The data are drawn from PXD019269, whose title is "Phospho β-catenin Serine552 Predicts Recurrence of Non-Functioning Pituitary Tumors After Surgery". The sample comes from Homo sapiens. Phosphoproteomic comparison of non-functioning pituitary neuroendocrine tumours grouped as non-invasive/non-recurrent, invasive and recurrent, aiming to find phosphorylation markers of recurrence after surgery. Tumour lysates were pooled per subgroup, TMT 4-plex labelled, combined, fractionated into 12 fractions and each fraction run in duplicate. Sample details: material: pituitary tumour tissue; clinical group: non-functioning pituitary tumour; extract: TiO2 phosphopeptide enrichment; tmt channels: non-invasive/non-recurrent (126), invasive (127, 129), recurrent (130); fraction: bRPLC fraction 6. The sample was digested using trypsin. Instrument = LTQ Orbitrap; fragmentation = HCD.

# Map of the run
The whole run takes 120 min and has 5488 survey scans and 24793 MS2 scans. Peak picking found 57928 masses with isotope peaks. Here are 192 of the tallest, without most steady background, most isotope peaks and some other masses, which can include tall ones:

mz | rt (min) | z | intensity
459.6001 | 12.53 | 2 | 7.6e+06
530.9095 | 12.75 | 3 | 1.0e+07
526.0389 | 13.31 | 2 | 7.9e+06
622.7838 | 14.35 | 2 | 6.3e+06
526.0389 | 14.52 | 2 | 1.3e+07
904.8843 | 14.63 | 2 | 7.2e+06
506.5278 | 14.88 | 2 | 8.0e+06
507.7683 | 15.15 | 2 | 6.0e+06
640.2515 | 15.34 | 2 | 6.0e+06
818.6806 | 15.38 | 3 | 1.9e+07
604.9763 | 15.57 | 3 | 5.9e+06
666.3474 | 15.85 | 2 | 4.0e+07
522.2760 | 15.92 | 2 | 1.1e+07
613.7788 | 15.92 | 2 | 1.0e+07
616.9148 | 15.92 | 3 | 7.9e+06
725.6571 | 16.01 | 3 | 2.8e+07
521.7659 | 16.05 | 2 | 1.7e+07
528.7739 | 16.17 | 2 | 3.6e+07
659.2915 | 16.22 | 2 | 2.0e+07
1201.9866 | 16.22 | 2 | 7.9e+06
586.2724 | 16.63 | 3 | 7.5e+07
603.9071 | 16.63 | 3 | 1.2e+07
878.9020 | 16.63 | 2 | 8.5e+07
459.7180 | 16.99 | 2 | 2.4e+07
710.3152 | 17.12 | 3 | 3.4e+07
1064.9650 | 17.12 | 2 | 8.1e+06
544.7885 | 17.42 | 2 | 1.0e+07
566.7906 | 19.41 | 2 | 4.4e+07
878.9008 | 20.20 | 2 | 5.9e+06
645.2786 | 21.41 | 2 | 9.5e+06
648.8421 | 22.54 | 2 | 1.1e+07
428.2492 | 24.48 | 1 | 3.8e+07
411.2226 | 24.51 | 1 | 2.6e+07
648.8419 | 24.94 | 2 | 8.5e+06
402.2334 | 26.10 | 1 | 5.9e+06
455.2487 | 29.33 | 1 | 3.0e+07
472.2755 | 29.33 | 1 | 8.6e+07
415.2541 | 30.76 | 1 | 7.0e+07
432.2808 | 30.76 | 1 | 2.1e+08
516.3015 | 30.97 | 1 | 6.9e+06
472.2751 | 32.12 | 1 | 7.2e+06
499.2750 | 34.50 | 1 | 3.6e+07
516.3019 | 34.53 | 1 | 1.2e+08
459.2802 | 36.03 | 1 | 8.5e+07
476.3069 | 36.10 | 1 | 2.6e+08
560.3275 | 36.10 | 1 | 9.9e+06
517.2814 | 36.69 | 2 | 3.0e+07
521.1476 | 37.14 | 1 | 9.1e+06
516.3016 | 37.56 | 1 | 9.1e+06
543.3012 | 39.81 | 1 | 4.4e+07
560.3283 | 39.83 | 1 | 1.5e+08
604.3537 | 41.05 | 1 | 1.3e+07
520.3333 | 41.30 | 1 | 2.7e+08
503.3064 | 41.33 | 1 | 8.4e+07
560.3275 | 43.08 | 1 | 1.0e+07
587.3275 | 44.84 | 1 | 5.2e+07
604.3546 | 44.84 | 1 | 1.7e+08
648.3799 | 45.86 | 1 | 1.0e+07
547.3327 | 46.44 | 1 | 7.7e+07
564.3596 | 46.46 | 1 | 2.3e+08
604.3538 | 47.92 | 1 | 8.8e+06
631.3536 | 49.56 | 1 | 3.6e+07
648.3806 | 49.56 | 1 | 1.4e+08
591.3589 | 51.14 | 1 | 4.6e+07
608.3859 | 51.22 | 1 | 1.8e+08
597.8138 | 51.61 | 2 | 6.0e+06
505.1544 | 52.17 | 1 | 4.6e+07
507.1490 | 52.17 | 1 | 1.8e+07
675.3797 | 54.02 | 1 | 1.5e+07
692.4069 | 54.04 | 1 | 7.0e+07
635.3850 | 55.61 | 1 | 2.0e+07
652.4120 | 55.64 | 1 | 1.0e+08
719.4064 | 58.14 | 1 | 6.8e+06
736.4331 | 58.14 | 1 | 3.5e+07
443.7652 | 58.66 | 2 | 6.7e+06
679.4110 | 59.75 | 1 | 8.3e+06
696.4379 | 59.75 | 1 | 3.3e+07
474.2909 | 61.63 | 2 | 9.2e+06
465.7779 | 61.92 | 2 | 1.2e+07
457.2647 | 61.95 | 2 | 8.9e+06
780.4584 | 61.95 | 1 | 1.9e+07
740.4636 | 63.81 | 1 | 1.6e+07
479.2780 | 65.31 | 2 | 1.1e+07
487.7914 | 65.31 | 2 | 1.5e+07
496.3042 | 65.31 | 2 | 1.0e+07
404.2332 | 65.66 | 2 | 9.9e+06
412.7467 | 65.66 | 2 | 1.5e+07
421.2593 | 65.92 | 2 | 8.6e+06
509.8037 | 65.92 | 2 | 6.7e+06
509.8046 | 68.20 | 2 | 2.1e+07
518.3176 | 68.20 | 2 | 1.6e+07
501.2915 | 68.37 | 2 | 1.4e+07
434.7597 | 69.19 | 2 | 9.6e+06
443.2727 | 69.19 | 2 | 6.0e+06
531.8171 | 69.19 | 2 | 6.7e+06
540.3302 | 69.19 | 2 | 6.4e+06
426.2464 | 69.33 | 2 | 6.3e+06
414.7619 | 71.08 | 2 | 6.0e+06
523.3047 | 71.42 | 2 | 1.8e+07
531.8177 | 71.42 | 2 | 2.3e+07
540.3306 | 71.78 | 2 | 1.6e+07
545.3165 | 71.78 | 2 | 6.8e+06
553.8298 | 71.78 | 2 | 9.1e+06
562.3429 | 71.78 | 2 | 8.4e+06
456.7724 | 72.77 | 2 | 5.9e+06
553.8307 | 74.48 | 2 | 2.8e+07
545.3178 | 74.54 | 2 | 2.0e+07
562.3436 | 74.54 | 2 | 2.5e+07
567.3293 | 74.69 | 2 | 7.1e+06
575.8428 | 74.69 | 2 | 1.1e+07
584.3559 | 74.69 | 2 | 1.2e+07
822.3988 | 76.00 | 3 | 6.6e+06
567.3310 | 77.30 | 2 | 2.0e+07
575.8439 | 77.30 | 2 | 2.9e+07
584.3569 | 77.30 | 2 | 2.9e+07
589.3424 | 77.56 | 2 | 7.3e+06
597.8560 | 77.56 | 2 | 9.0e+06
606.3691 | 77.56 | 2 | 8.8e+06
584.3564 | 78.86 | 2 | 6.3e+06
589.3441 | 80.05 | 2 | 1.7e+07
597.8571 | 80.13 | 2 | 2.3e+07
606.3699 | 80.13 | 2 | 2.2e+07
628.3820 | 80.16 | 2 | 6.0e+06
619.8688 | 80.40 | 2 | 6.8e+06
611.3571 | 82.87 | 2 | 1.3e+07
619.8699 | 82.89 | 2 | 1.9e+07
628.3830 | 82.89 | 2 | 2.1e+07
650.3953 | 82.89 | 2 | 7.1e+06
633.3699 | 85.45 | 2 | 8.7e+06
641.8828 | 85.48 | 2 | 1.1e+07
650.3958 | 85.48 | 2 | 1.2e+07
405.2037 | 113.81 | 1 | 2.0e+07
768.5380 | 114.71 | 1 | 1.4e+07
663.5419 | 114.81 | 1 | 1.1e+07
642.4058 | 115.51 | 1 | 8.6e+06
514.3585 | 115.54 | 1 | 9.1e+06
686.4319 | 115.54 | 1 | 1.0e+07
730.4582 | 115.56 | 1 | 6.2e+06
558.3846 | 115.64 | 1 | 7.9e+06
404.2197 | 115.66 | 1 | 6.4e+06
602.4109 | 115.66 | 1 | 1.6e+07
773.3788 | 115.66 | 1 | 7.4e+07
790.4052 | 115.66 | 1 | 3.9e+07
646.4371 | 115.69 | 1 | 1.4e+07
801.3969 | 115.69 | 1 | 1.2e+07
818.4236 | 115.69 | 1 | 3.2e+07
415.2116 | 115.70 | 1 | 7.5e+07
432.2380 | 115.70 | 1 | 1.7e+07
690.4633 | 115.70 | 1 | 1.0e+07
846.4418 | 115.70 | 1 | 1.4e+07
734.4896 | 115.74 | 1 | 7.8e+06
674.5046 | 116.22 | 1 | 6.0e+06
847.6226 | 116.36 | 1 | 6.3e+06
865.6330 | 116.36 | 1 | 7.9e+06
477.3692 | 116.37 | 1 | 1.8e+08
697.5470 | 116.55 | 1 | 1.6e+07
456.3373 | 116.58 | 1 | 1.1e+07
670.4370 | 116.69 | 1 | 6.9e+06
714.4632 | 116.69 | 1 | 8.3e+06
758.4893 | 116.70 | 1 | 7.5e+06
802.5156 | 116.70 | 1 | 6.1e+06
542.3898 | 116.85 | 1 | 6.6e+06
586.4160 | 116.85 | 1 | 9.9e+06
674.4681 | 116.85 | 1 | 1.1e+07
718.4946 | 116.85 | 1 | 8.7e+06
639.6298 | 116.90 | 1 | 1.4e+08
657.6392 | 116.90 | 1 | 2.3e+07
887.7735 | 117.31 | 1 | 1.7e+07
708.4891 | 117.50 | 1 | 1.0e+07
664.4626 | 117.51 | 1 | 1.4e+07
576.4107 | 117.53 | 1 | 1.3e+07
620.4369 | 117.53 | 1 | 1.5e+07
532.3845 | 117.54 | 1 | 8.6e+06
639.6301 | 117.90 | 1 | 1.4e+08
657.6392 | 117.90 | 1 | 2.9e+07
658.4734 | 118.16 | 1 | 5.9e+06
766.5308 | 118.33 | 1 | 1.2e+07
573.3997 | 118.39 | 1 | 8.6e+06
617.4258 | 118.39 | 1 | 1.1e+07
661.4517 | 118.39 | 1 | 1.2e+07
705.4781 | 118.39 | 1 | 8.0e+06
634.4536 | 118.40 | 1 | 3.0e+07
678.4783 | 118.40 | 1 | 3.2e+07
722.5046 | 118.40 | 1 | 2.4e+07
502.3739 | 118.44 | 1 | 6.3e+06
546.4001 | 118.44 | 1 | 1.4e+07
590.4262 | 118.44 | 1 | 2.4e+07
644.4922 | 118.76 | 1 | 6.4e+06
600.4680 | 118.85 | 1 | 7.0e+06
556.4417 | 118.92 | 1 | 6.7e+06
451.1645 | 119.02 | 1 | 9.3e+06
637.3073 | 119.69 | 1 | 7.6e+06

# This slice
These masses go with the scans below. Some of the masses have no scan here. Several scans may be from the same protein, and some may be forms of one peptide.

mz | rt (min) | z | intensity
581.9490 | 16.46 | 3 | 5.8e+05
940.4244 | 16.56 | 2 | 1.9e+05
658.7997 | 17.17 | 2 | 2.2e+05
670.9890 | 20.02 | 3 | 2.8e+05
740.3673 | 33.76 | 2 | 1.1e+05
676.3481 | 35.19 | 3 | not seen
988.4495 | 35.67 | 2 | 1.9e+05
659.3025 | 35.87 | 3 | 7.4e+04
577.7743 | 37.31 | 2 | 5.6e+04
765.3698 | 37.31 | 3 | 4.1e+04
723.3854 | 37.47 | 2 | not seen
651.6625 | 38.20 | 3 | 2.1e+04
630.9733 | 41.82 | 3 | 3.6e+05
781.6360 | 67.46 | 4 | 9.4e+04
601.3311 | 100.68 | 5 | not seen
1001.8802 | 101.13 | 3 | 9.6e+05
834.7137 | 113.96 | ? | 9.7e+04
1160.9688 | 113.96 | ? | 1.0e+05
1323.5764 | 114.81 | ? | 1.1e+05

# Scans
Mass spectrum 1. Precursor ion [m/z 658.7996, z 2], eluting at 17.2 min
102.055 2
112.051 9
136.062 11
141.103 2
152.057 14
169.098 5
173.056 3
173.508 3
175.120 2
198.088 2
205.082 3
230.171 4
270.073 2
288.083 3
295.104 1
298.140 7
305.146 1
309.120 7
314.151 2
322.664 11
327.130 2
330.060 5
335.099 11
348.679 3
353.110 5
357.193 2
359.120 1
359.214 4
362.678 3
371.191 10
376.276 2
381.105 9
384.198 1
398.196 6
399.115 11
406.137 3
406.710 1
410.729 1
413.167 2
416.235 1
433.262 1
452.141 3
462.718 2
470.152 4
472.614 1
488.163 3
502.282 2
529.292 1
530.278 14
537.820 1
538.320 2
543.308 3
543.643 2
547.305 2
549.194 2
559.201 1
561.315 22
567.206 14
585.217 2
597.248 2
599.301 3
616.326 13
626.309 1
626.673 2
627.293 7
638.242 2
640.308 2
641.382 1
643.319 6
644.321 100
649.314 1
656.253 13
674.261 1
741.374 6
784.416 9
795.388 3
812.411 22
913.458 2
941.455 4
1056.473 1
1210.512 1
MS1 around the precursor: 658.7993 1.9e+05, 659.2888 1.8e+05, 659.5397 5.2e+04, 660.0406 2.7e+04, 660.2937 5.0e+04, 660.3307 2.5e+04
Assignment: [+229.1629]-EGNNPAENGDA
ID confidence: 0.99
What each peak is: y2 at 205.082, b1 at 359.214, b2 at 416.235, b3 at 530.278, b4 at 644.321, b5 at 741.374, b6 at 812.411, b7 at 941.455, y4-NH3 at 359.120, y5-NH3 at 488.163, y6-NH3 at 559.201, y7-NH3 at 656.253, b4-H2O at 626.309, b4-NH3 at 627.293, b6-NH3 at 795.388, b10-NH3 at 1210.512, a3 at 502.282, a4 at 616.326, a6 at 784.416, a7 at 913.458, internal PA-CO at 141.103, internal PA at 169.098, internal GD at 173.056, internal PAE at 298.140, imm. E at 102.055, tag ion at 230.171

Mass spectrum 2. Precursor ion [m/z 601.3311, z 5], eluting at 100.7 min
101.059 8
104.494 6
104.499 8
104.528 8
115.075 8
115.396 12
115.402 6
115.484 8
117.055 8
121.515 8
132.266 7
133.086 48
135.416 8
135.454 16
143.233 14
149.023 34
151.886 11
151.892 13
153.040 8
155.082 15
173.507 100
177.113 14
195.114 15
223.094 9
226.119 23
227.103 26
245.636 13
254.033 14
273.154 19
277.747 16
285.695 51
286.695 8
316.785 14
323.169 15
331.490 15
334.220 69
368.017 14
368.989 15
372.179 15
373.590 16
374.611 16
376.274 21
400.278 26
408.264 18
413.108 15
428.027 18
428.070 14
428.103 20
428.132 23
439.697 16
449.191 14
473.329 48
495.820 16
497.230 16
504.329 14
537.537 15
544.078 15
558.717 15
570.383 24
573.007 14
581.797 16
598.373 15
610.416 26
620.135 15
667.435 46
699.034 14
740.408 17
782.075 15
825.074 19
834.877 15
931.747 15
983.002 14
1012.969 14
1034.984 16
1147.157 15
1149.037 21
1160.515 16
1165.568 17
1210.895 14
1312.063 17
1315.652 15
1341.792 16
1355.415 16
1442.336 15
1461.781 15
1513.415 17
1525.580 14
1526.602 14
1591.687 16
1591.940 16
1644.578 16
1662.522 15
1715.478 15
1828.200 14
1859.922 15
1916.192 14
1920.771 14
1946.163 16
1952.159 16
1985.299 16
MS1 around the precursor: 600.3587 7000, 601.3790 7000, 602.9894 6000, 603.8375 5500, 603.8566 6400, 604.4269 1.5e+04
Assignment: [+229.1629]-GIPLATGDTS[+79.9663]PEPELLPGAPLPPPK[+229.1629]
ID confidence: 0.55
Alternatives: [+229.1629]-GIPLAT[+79.9663]GDTSPEPELLPGAPLPPPK[+229.1629], 0.25; [+229.1629]-GIPLATGDT[+79.9663]SPEPELLPGAPLPPPK[+229.1629], 0.05
Too few site-determining ions to place the modification firmly.
What each peak is (best match): y1 at 376.274, y2 at 473.329, y3 at 570.383, y3²⁺ at 285.695, y4 at 667.435, y4²⁺ at 334.220, b2 at 400.278, b4 at 610.416

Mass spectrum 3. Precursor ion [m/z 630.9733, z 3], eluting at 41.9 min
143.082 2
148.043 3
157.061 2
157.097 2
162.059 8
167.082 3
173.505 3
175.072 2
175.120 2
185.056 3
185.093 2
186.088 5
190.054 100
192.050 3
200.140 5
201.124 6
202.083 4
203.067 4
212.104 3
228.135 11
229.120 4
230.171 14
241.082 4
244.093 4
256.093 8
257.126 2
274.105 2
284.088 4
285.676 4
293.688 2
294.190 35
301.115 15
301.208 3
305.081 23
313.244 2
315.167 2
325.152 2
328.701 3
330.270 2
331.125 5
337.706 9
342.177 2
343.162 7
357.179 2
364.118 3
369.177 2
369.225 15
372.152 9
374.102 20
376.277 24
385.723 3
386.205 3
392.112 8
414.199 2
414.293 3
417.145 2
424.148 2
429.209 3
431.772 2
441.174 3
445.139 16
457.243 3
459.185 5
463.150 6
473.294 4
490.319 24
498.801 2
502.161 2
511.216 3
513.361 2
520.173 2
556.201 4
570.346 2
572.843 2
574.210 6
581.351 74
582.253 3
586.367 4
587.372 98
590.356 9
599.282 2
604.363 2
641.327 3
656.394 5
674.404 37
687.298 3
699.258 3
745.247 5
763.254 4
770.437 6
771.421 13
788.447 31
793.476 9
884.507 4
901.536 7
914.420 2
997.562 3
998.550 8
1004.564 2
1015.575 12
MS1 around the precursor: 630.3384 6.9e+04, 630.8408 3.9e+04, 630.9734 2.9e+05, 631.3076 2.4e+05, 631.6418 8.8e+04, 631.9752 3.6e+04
Assignment: [+42.0106]-M[+15.9949]DSAGQDINLNSPNK[+229.1629]
ID confidence: 0.99
What each peak is: y1 at 376.277, y2 at 490.319, y3 at 587.372, y3²⁺ at 294.190, y4 at 674.404, y4²⁺ at 337.706, y5 at 788.447, y6 at 901.536, y7 at 1015.575, b1 at 190.054, b2 at 305.081, b3 at 392.112, b4 at 463.150, b5 at 520.173, b7 at 763.254, y2-NH3 at 473.294, y3-NH3 at 570.346, y3-NH3²⁺ at 285.676, y4-H2O at 656.394, y4-H2O²⁺ at 328.701, y5-H2O at 770.437, y5-NH3 at 771.421, y5-H2O²⁺ at 385.723, y6-NH3 at 884.507, y7-H2O at 997.562, y7-NH3 at 998.550, b2-CH4SO at 241.082, b3-H2O at 374.102, b4-H2O at 445.139, b5-H2O at 502.161, b7-CH4SO at 699.258, b7-H2O at 745.247, a1 at 162.059, a3 at 364.118, internal SP-CO at 157.097, internal SP-H2O at 167.082, internal DS-CO at 175.072, internal DS-H2O at 185.056, internal SP at 185.093, internal GQ at 186.088, internal IN-CO at 200.140, internal DI-CO at 201.124, internal NS at 202.083, internal DS at 203.067, internal PN at 212.104, internal IN at 228.135, internal DI at 229.120, internal QD at 244.093, internal DSA-H2O at 256.093, internal AGQ at 257.126, internal DSA at 274.105, internal GQD at 301.115, internal LNS at 315.167, internal DSAG at 331.125, internal NLN at 342.177, internal DIN at 343.162, internal QDI at 357.179, internal AGQD at 372.152, internal GQDI at 414.199, internal NLNS at 429.209, tag ion at 230.171

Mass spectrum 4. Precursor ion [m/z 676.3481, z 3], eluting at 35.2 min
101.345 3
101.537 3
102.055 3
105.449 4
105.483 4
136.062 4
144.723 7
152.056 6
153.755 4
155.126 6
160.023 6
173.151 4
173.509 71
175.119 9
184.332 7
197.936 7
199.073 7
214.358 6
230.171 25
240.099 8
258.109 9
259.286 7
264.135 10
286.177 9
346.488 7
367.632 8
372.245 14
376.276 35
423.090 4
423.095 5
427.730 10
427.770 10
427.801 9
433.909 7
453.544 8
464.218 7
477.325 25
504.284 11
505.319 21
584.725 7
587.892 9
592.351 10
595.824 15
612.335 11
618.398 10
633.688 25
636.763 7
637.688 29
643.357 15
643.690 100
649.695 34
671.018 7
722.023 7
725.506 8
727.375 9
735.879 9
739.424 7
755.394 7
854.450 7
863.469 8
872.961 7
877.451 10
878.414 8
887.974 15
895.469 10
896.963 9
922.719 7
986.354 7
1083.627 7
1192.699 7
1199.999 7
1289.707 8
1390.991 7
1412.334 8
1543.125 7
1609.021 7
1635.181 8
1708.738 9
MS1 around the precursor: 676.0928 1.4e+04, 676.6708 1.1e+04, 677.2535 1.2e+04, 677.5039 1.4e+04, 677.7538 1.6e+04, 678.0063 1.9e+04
Assignment: [+229.1629]-K[+229.1629]SS[+79.9663]TSGSDFDTK[+229.1629]
ID confidence: 0.70
Alternatives: [+229.1629]-K[+229.1629]S[+79.9663]STSGSDFDTK[+229.1629], 0.20
Too few site-determining ions to place the modification firmly.
What each peak is (best match): y1 at 376.276, y2 at 477.325, y3 at 592.351, y4 at 739.424, y5 at 854.450, y5²⁺ at 427.730, b3-H3PO4²⁺ at 372.245, b8-H3PO4²⁺ at 595.824, prec-H3PO4³⁺ at 643.690, tag ion at 230.171

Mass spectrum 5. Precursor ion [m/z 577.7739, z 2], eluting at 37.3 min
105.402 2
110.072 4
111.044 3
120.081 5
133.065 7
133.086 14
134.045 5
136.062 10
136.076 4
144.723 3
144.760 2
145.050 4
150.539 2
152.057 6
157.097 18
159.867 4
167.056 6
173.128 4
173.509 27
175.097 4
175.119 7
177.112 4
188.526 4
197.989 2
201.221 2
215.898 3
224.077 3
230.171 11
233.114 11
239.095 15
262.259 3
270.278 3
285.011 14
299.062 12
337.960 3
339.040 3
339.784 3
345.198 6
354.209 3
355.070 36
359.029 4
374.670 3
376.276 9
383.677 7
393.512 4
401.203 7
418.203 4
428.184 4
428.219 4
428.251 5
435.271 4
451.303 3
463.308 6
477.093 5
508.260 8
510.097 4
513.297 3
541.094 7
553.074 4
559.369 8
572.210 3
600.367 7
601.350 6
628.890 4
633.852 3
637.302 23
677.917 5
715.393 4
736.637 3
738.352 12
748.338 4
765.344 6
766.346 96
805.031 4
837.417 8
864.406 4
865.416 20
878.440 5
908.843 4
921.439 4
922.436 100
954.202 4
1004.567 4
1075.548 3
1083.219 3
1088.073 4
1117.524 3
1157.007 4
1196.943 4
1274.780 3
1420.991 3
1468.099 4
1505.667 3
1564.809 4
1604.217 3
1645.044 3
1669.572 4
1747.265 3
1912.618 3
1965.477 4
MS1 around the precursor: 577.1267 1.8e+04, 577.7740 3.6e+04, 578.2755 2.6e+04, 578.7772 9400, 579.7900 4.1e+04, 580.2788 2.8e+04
Assignment: [+229.1629]-DYEEVGVD
ID confidence: 0.99
What each peak is: y1 at 134.045, y2 at 233.114, b1 at 345.198, b2 at 508.260, b3 at 637.302, b4 at 766.346, b5 at 865.416, b6 at 922.436, b4-H2O at 748.338, a4 at 738.352, a5 at 837.417, imm. Y at 136.076, tag ion at 230.171

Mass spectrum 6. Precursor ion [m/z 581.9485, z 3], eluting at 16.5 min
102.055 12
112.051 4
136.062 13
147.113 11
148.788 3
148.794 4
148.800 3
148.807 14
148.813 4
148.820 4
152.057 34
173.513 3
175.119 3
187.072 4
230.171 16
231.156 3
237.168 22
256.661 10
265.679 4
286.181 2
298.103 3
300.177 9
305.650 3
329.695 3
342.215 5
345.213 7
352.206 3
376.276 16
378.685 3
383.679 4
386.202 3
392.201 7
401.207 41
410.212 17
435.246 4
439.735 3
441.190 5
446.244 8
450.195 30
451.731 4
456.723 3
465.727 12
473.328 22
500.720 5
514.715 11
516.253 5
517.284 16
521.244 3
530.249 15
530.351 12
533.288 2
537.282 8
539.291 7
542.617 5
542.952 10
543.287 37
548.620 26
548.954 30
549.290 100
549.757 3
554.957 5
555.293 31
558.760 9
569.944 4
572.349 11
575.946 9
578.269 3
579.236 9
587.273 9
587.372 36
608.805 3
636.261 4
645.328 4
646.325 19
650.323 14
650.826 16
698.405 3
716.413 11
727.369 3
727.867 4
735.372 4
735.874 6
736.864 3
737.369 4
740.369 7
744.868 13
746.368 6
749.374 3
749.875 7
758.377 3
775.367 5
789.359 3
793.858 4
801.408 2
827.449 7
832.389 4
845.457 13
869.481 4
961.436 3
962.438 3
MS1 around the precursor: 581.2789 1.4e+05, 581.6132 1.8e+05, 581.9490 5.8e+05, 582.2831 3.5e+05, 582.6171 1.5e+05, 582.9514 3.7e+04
Assignment: [+229.1629]-RGS[+79.9663]SSDEEGGPK[+229.1629]
ID confidence: 0.95
Alternatives: [+229.1629]-RGSS[+79.9663]SDEEGGPK[+229.1629], 0.05
Too few site-determining ions to place the modification firmly.
What each peak is (best match): y1 at 376.276, y2 at 473.328, y2²⁺ at 237.168, y3 at 530.351, y3²⁺ at 265.679, y4 at 587.372, y5 at 716.413, y6 at 845.457, b3²⁺ at 305.650, b6²⁺ at 450.195, b7²⁺ at 514.715, b8²⁺ at 579.236, b10²⁺ at 636.261, y5-H2O at 698.405, y6-H2O at 827.449, b3-H3PO4²⁺ at 256.661, b4-H3PO4²⁺ at 300.177, b5-H2O²⁺ at 383.679, b6-H3PO4 at 801.408, b6-H3PO4²⁺ at 401.207, b6-H2O²⁺ at 441.190, b7-H3PO4²⁺ at 465.727, b8-H3PO4²⁺ at 530.249, b9-H3PO4²⁺ at 558.760, b10-H3PO4²⁺ at 587.273, prec-H3PO4³⁺ at 549.290, prec-H2O³⁺ at 575.946, internal EG at 187.072, imm. E at 102.055, tag ion at 230.171

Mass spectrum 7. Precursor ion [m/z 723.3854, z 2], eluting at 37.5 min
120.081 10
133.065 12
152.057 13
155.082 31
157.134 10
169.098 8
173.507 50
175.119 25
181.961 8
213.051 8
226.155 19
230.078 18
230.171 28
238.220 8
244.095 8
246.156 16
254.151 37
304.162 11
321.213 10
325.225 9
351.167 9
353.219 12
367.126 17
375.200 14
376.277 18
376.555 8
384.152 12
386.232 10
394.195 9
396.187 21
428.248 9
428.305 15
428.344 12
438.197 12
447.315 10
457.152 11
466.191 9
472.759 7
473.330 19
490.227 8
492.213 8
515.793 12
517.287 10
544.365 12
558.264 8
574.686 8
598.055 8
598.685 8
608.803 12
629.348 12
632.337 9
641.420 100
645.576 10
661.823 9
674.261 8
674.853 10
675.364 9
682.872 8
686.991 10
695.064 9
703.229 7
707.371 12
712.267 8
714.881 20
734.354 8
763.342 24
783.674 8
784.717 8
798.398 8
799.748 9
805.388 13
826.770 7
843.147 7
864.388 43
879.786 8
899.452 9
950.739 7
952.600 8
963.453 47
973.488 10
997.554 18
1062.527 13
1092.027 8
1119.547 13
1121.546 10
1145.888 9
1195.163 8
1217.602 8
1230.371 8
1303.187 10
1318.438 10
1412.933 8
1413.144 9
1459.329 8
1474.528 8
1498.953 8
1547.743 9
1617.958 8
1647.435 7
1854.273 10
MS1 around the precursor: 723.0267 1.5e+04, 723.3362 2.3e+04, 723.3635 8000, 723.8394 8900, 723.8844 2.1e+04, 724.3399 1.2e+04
Assignment: [+229.1629]-PGVVTC[+57.0215]LDEAR
ID confidence: 0.99
What each peak is: y1 at 175.119, y2 at 246.156, y3 at 375.200, y4 at 490.227, y6 at 763.342, y7 at 864.388, y8 at 963.453, y9 at 1062.527, y10 at 1119.547, tag ion at 230.171

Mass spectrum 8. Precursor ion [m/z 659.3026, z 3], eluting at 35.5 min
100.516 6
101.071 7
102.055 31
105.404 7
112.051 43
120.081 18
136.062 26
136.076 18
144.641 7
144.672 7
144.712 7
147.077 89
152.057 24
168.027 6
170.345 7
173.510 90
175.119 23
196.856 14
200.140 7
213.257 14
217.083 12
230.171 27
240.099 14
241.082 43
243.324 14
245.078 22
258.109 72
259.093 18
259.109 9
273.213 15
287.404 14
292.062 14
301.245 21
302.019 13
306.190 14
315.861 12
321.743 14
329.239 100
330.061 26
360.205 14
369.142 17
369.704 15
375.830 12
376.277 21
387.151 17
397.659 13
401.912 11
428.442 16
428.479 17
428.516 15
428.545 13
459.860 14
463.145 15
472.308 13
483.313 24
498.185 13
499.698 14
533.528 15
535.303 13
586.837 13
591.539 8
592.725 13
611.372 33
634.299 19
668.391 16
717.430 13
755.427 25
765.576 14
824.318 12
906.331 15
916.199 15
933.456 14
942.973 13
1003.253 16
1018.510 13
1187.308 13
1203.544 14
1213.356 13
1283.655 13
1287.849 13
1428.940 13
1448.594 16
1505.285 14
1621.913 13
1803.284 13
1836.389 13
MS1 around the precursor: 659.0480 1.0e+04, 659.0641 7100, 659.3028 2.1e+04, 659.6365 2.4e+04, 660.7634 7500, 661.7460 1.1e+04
Assignment: [+229.1629]-VPGQGSSEDDLQEEEQ
ID confidence: 0.85
What each peak is: y1 at 147.077, b1 at 329.239, b3 at 483.313, b4 at 611.372, b5 at 668.391, b6 at 755.427, y2-H2O at 258.109, y2-NH3 at 259.093, y3-H2O at 387.151, a1 at 301.245, imm. Q at 101.071, imm. E at 102.055, tag ion at 230.171

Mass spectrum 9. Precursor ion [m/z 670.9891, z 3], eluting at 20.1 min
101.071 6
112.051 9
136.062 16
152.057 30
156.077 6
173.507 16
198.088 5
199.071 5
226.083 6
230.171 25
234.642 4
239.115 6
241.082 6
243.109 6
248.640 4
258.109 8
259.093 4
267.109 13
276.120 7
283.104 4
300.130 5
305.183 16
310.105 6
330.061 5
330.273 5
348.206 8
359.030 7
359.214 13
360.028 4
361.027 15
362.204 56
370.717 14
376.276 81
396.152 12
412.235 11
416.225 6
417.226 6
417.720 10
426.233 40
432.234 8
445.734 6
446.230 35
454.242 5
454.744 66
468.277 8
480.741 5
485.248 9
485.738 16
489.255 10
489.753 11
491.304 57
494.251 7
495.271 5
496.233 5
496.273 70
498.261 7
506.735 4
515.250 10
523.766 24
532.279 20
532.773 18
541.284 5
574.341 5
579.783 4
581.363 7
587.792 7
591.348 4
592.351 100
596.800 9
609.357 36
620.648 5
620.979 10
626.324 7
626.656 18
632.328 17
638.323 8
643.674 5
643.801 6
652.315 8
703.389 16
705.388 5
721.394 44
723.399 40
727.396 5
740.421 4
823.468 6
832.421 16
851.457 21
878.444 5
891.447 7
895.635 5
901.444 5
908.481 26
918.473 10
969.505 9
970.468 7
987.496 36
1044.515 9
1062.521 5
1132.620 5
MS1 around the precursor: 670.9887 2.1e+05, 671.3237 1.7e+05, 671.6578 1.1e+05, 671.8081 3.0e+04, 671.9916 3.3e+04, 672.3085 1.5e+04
Assignment: [+229.1629]-EHLNQGSS[+79.9663]QETDK[+229.1629]
ID confidence: 0.70
Alternatives: [+229.1629]-EHLNQGS[+79.9663]SQETDK[+229.1629], 0.25
Too few site-determining ions to place the modification firmly.
What each peak is (best match): y1 at 376.276, y2 at 491.304, y3 at 592.351, y4 at 721.394, b1 at 359.214, b2 at 496.273, b2²⁺ at 248.640, b3 at 609.357, b3²⁺ at 305.183, b4 at 723.399, b4²⁺ at 362.204, b5 at 851.457, b5²⁺ at 426.233, b6 at 908.481, b6²⁺ at 454.744, b7²⁺ at 498.261, y3-H2O at 574.341, y4-H2O at 703.389, y5-NH3 at 832.421, y5-H2O²⁺ at 416.225, y6-H3PO4 at 918.473, y8-H3PO4 at 1062.521, b3-H2O at 591.348, b4-H2O at 705.388, b5-H2O²⁺ at 417.226, b5-NH3²⁺ at 417.720, b6-NH3 at 891.447, b6-H2O²⁺ at 445.734, b6-NH3²⁺ at 446.230, b7-H2O²⁺ at 489.255, b8-H3PO4²⁺ at 532.773, b9-H3PO4²⁺ at 596.800, a2 at 468.277, a3 at 581.363, a5 at 823.468, internal NQ at 243.109, internal QE at 258.109, internal NQG at 300.130, imm. Q at 101.071, tag ion at 230.171, b7-H2O²⁺+i at 489.753

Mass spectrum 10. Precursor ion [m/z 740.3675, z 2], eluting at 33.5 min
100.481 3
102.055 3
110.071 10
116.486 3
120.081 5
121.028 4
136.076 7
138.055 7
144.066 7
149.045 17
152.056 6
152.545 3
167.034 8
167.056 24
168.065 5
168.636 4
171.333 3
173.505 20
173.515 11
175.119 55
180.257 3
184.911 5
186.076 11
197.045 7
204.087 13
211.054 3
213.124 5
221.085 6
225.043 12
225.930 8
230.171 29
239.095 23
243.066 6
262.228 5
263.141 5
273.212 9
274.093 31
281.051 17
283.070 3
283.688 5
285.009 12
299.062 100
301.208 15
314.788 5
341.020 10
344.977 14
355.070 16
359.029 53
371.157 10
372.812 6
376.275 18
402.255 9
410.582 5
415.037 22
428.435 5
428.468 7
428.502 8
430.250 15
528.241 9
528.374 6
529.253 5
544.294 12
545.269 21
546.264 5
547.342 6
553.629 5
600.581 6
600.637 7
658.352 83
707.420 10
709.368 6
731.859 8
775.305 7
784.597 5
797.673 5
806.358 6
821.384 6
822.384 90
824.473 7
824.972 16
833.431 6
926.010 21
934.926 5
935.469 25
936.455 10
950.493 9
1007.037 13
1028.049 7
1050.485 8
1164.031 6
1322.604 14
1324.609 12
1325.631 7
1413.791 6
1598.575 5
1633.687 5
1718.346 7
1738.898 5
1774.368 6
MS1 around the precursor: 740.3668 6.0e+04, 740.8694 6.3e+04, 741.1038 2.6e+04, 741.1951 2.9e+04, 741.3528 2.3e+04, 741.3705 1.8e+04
Assignment: [+229.1629]-AENYDIPSADR
ID confidence: 0.99
What each peak is: y1 at 175.119, y5 at 545.269, y6 at 658.352, y9 at 1050.485, b1 at 301.208, b2 at 430.250, b3 at 544.294, b5 at 822.384, b6 at 935.469, y5-NH3 at 528.241, a1 at 273.212, a2 at 402.255, prec-NH3²⁺ at 731.859, internal PSAD at 371.157, imm. E at 102.055, imm. Y at 136.076, tag ion at 230.171

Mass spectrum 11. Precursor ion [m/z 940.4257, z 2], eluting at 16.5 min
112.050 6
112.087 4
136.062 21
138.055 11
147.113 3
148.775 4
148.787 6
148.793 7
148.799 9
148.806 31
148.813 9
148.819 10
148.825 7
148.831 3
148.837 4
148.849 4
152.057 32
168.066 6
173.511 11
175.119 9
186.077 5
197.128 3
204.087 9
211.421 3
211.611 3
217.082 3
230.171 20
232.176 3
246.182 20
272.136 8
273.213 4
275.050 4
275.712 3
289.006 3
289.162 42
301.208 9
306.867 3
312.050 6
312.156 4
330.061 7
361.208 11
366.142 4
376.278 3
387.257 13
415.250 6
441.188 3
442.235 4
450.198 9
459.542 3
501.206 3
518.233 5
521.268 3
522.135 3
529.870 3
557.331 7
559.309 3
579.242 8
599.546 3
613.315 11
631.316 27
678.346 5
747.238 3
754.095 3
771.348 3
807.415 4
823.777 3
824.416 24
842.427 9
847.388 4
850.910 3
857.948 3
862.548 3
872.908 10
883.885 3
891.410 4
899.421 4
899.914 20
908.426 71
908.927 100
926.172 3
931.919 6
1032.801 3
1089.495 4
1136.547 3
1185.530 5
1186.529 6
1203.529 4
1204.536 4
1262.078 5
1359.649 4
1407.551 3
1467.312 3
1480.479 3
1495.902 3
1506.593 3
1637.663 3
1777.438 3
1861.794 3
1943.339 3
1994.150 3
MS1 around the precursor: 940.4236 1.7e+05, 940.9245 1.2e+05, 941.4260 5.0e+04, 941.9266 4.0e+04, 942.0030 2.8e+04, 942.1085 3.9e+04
Assignment: [+229.1629]-ANM[+15.9949]DNGNATDINDNR
ID confidence: 0.99
What each peak is: y1 at 175.119, y2 at 289.162, y4 at 518.233, y5 at 631.316, y7 at 847.388, y10 at 1089.495, y11 at 1203.529, b1 at 301.208, b2 at 415.250, y2-NH3 at 272.136, y4-NH3 at 501.206, y11-H2O at 1185.530, b4-CH4SO at 613.315, a1 at 273.213, a2 at 387.257, prec-CH4SO²⁺ at 908.426, prec-NH3²⁺ at 931.919, imm. R-NH3 at 112.087, tag ion at 230.171, prec-CH4SO²⁺+i at 908.927, y11-H2O+i at 1186.529, y11+i at 1204.536

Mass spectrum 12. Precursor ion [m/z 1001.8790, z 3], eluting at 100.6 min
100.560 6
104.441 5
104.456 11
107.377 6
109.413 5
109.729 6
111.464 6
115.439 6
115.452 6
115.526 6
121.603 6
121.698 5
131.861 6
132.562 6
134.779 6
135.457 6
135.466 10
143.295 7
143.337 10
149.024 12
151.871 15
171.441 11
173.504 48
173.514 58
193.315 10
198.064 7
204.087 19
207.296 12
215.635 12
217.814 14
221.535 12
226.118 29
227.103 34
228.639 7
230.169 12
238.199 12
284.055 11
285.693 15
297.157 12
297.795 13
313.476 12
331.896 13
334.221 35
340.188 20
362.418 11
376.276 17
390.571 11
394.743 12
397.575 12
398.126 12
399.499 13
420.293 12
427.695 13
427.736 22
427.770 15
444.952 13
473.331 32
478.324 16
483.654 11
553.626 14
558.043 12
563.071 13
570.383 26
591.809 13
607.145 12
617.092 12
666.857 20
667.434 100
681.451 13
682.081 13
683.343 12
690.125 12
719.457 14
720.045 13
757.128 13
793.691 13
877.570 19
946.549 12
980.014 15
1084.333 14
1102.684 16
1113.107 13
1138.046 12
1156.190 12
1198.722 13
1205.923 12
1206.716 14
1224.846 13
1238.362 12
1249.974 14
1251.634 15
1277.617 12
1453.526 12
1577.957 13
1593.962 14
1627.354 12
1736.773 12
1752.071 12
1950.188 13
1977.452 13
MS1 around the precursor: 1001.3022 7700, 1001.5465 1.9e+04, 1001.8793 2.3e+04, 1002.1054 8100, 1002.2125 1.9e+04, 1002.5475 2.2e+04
Assignment: [+229.1629]-GIPLATGDTS[+79.9663]PEPELLPGAPLPPPK[+229.1629] picked at isotope +1
ID confidence: 0.50
Alternatives: [+229.1629]-GIPLAT[+79.9663]GDTSPEPELLPGAPLPPPK[+229.1629] picked at isotope +1, 0.25; [+229.1629]-GIPLATGDT[+79.9663]SPEPELLPGAPLPPPK[+229.1629] picked at isotope +1, 0.10
Too few site-determining ions to place the modification firmly.
What each peak is (best match): y1 at 376.276, y2 at 473.331, y3 at 570.383, y3²⁺ at 285.693, y4 at 667.434, y4²⁺ at 334.221, y6 at 877.570, y9 at 1102.684, b5 at 681.451, tag ion at 230.169

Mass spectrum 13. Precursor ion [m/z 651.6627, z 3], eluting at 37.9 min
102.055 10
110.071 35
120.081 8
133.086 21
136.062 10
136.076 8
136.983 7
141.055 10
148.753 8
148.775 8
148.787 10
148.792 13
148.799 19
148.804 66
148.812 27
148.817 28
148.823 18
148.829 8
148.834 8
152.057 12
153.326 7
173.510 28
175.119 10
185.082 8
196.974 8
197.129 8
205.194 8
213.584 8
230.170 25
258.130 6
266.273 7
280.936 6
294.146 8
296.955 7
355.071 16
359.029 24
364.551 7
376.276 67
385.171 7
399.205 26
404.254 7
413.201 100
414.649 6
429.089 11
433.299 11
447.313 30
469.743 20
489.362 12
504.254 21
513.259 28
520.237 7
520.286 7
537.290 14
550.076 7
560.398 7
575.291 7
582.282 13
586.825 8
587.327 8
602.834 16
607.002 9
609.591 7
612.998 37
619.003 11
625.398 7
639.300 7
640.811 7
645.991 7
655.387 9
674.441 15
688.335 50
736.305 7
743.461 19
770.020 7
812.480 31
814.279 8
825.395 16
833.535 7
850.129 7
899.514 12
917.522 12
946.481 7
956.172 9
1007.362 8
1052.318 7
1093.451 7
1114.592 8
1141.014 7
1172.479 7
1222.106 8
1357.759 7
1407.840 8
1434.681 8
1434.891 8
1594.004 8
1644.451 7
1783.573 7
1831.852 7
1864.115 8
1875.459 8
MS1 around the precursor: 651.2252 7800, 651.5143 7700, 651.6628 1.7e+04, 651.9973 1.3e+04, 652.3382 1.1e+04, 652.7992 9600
Assignment: [+229.1629]-AEEEHLSSS[+79.9663]GGLAK[+229.1629]
ID confidence: 0.65
Alternatives: [+229.1629]-AEEEHLS[+79.9663]SSGGLAK[+229.1629], 0.20; [+229.1629]-AEEEHLSS[+79.9663]SGGLAK[+229.1629], 0.15
Too few site-determining ions to place the modification firmly.
What each peak is (best match): y1 at 376.276, y2 at 447.313, y3 at 560.398, y5 at 674.441, b4 at 688.335, b5 at 825.395, b5²⁺ at 413.201, b6²⁺ at 469.743, b7²⁺ at 513.259, y6-H3PO4 at 743.461, y8-H3PO4 at 917.522, b7-H2O²⁺ at 504.254, prec-H3PO4³⁺ at 619.003, prec-NH3³⁺ at 645.991, imm. E at 102.055, imm. H at 110.071, tag ion at 230.170

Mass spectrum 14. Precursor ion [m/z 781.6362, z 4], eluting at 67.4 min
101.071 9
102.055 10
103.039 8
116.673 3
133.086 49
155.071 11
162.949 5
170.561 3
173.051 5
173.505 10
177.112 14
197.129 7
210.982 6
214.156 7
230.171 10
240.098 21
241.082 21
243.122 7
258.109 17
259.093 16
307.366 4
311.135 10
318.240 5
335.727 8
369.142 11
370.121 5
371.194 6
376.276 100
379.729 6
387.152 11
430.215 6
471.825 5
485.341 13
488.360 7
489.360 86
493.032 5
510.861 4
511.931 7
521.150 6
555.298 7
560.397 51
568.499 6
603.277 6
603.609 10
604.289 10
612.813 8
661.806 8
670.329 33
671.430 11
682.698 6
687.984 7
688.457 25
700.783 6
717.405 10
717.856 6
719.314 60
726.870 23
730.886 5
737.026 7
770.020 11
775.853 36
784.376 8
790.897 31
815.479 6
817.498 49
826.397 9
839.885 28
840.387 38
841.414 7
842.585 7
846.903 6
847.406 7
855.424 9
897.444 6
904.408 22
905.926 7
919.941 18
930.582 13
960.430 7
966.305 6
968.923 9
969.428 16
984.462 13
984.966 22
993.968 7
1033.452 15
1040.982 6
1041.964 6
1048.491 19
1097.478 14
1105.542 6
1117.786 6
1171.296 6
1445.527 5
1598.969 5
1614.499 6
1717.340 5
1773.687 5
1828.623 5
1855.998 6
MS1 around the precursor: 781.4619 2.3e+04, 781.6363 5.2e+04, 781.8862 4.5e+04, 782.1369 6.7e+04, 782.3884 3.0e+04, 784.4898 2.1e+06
Assignment: [+229.1629]-RVPGQGS[+79.9663]SEDDLQEEEQIEQAIK[+229.1629]
ID confidence: 0.55
Alternatives: [+229.1629]-RVPGQGSS[+79.9663]EDDLQEEEQIEQAIK[+229.1629], 0.45
Too few site-determining ions to place the modification firmly.
What each peak is (best match): y1 at 376.276, y2 at 489.360, y3 at 560.397, y4 at 688.457, y5 at 817.498, y6 at 930.582, b2 at 485.341, b9²⁺ at 604.289, b10²⁺ at 661.806, b11²⁺ at 719.314, b12²⁺ at 775.853, b13²⁺ at 839.885, b14²⁺ at 904.408, b15²⁺ at 968.923, b16²⁺ at 1033.452, b17²⁺ at 1097.478, y4-NH3 at 671.430, b9-H3PO4²⁺ at 555.298, b10-H3PO4²⁺ at 612.813, b11-H3PO4²⁺ at 670.329, b12-H3PO4²⁺ at 726.870, b13-H3PO4²⁺ at 790.897, b14-H3PO4²⁺ at 855.424, b15-H3PO4²⁺ at 919.941, b16-H3PO4²⁺ at 984.462, b17-H3PO4²⁺ at 1048.491, internal VP at 197.129, internal QE-H2O at 240.098, internal EE-H2O at 241.082, internal QE at 258.109, internal EE at 259.093, internal QEE-H2O at 369.142, internal LQE at 371.194, internal QEE at 387.152, imm. Q at 101.071, imm. E at 102.055, tag ion at 230.171, b13²⁺+i at 840.387, b15²⁺+i at 969.428, b16-H3PO4²⁺+i at 984.966

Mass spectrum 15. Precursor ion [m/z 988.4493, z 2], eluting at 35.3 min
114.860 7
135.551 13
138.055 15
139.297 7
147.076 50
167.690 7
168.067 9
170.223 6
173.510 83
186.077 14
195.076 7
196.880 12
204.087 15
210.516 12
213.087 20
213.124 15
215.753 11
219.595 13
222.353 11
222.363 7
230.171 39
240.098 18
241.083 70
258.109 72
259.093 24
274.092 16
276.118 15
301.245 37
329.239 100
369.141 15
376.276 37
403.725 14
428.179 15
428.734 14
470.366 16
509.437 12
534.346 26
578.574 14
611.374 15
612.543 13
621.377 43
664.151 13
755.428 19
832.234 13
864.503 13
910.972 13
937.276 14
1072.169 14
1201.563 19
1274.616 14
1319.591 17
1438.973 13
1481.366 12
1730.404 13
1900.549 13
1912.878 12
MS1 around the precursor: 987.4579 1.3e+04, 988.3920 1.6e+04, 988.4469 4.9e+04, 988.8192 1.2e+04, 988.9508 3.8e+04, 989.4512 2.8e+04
Same neutral mass as scan 8, in a different charge state and at about the same time. Recurring here: scan 8's b1, b4, b6 and y1.
Assignment: [+229.1629]-VPGQGSSEDDLQEEEQ
ID confidence: 0.85
What each peak is: y1 at 147.076, y2 at 276.118, b1 at 329.239, b4 at 611.374, b6 at 755.428, b10 at 1201.563, y2-H2O at 258.109, y2-NH3 at 259.093, a1 at 301.245, tag ion at 230.171

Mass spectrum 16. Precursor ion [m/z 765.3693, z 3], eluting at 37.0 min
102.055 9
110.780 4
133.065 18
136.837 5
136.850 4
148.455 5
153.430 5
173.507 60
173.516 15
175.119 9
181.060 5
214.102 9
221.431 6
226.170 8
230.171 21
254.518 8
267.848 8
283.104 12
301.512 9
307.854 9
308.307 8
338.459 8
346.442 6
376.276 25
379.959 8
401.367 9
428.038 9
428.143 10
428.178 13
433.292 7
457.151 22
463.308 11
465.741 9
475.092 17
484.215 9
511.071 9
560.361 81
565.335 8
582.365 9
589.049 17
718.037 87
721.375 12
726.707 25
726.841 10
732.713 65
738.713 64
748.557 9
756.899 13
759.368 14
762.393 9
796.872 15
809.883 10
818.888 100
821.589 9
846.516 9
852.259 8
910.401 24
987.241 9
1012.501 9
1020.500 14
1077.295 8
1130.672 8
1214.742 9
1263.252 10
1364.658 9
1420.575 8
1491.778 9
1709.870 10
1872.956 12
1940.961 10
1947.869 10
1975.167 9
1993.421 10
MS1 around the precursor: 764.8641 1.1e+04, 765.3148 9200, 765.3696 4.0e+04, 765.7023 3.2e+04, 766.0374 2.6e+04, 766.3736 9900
Assignment: [+229.1629]-DYSEADGLSERTT[+79.9663]PSK[+229.1629]
ID confidence: 0.80
Alternatives: [+229.1629]-DYSEADGLSERT[+79.9663]TPSK[+229.1629], 0.05
Too few site-determining ions to place the modification firmly.
What each peak is (best match): y1 at 376.276, y2 at 463.308, y3 at 560.361, b6 at 910.401, b11²⁺ at 726.841, b13-H3PO4²⁺ at 818.888, prec-H3PO4³⁺ at 732.713, prec-H2O³⁺ at 759.368, imm. E at 102.055, tag ion at 230.171

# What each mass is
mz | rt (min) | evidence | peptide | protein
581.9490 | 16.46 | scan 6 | [+229.1629]-RGS[+79.9663]SSDEEGGPK[+229.1629] (site uncertain) | AKAP12
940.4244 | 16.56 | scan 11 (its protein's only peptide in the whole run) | [+229.1629]-ANM[+15.9949]DNGNATDINDNR | KIF5A (rests on one peptide)
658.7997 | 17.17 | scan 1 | [+229.1629]-EGNNPAENGDA | HMGN2
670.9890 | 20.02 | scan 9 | [+229.1629]-EHLNQGSS[+79.9663]QETDK[+229.1629] (site uncertain) | SCG2
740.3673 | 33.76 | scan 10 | [+229.1629]-AENYDIPSADR | UBA1
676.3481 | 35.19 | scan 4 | [+229.1629]-K[+229.1629]SS[+79.9663]TSGSDFDTK[+229.1629] (site uncertain) | ATRX
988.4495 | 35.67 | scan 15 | [+229.1629]-VPGQGSSEDDLQEEEQ | SCG2
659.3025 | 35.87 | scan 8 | [+229.1629]-VPGQGSSEDDLQEEEQ | SCG2
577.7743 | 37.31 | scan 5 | [+229.1629]-DYEEVGVD | TUBA1A (or a close relative)
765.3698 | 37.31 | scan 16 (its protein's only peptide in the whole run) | [+229.1629]-DYSEADGLSERTT[+79.9663]PSK[+229.1629] (site uncertain) | EPB41L1 (rests on one peptide)
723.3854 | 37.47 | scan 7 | [+229.1629]-PGVVTC[+57.0215]LDEAR | UBA1
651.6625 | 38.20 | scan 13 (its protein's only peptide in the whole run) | [+229.1629]-AEEEHLSSS[+79.9663]GGLAK[+229.1629] (site uncertain) | ARHGAP29 (rests on one peptide)
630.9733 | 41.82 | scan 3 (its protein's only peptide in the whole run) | [+42.0106]-M[+15.9949]DSAGQDINLNSPNK[+229.1629] | TPD52L2 (rests on one peptide)
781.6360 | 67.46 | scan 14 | [+229.1629]-RVPGQGS[+79.9663]SEDDLQEEEQIEQAIK[+229.1629] (site uncertain) | SCG2
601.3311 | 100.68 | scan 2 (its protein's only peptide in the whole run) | [+229.1629]-GIPLATGDTS[+79.9663]PEPELLPGAPLPPPK[+229.1629] (site uncertain) | EIF3G (rests on one peptide)
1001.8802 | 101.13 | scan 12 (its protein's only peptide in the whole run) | [+229.1629]-GIPLATGDTS[+79.9663]PEPELLPGAPLPPPK[+229.1629] picked at isotope +1 (site uncertain) | EIF3G (rests on one peptide)
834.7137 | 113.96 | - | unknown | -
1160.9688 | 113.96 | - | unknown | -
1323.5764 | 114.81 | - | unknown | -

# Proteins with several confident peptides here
- Scans 7 and 10: 2 peptides of Ubiquitin-like modifier-activating enzyme 1 (UBA1, P22314). These scans cover residues 229-239 and 870-880 of its 1058 residues.
- Scans 8, 9, 14 and 15: 3 peptides of Secretogranin-2 (SCG2, P13521). These scans cover residues 526-561 of its 617 residues.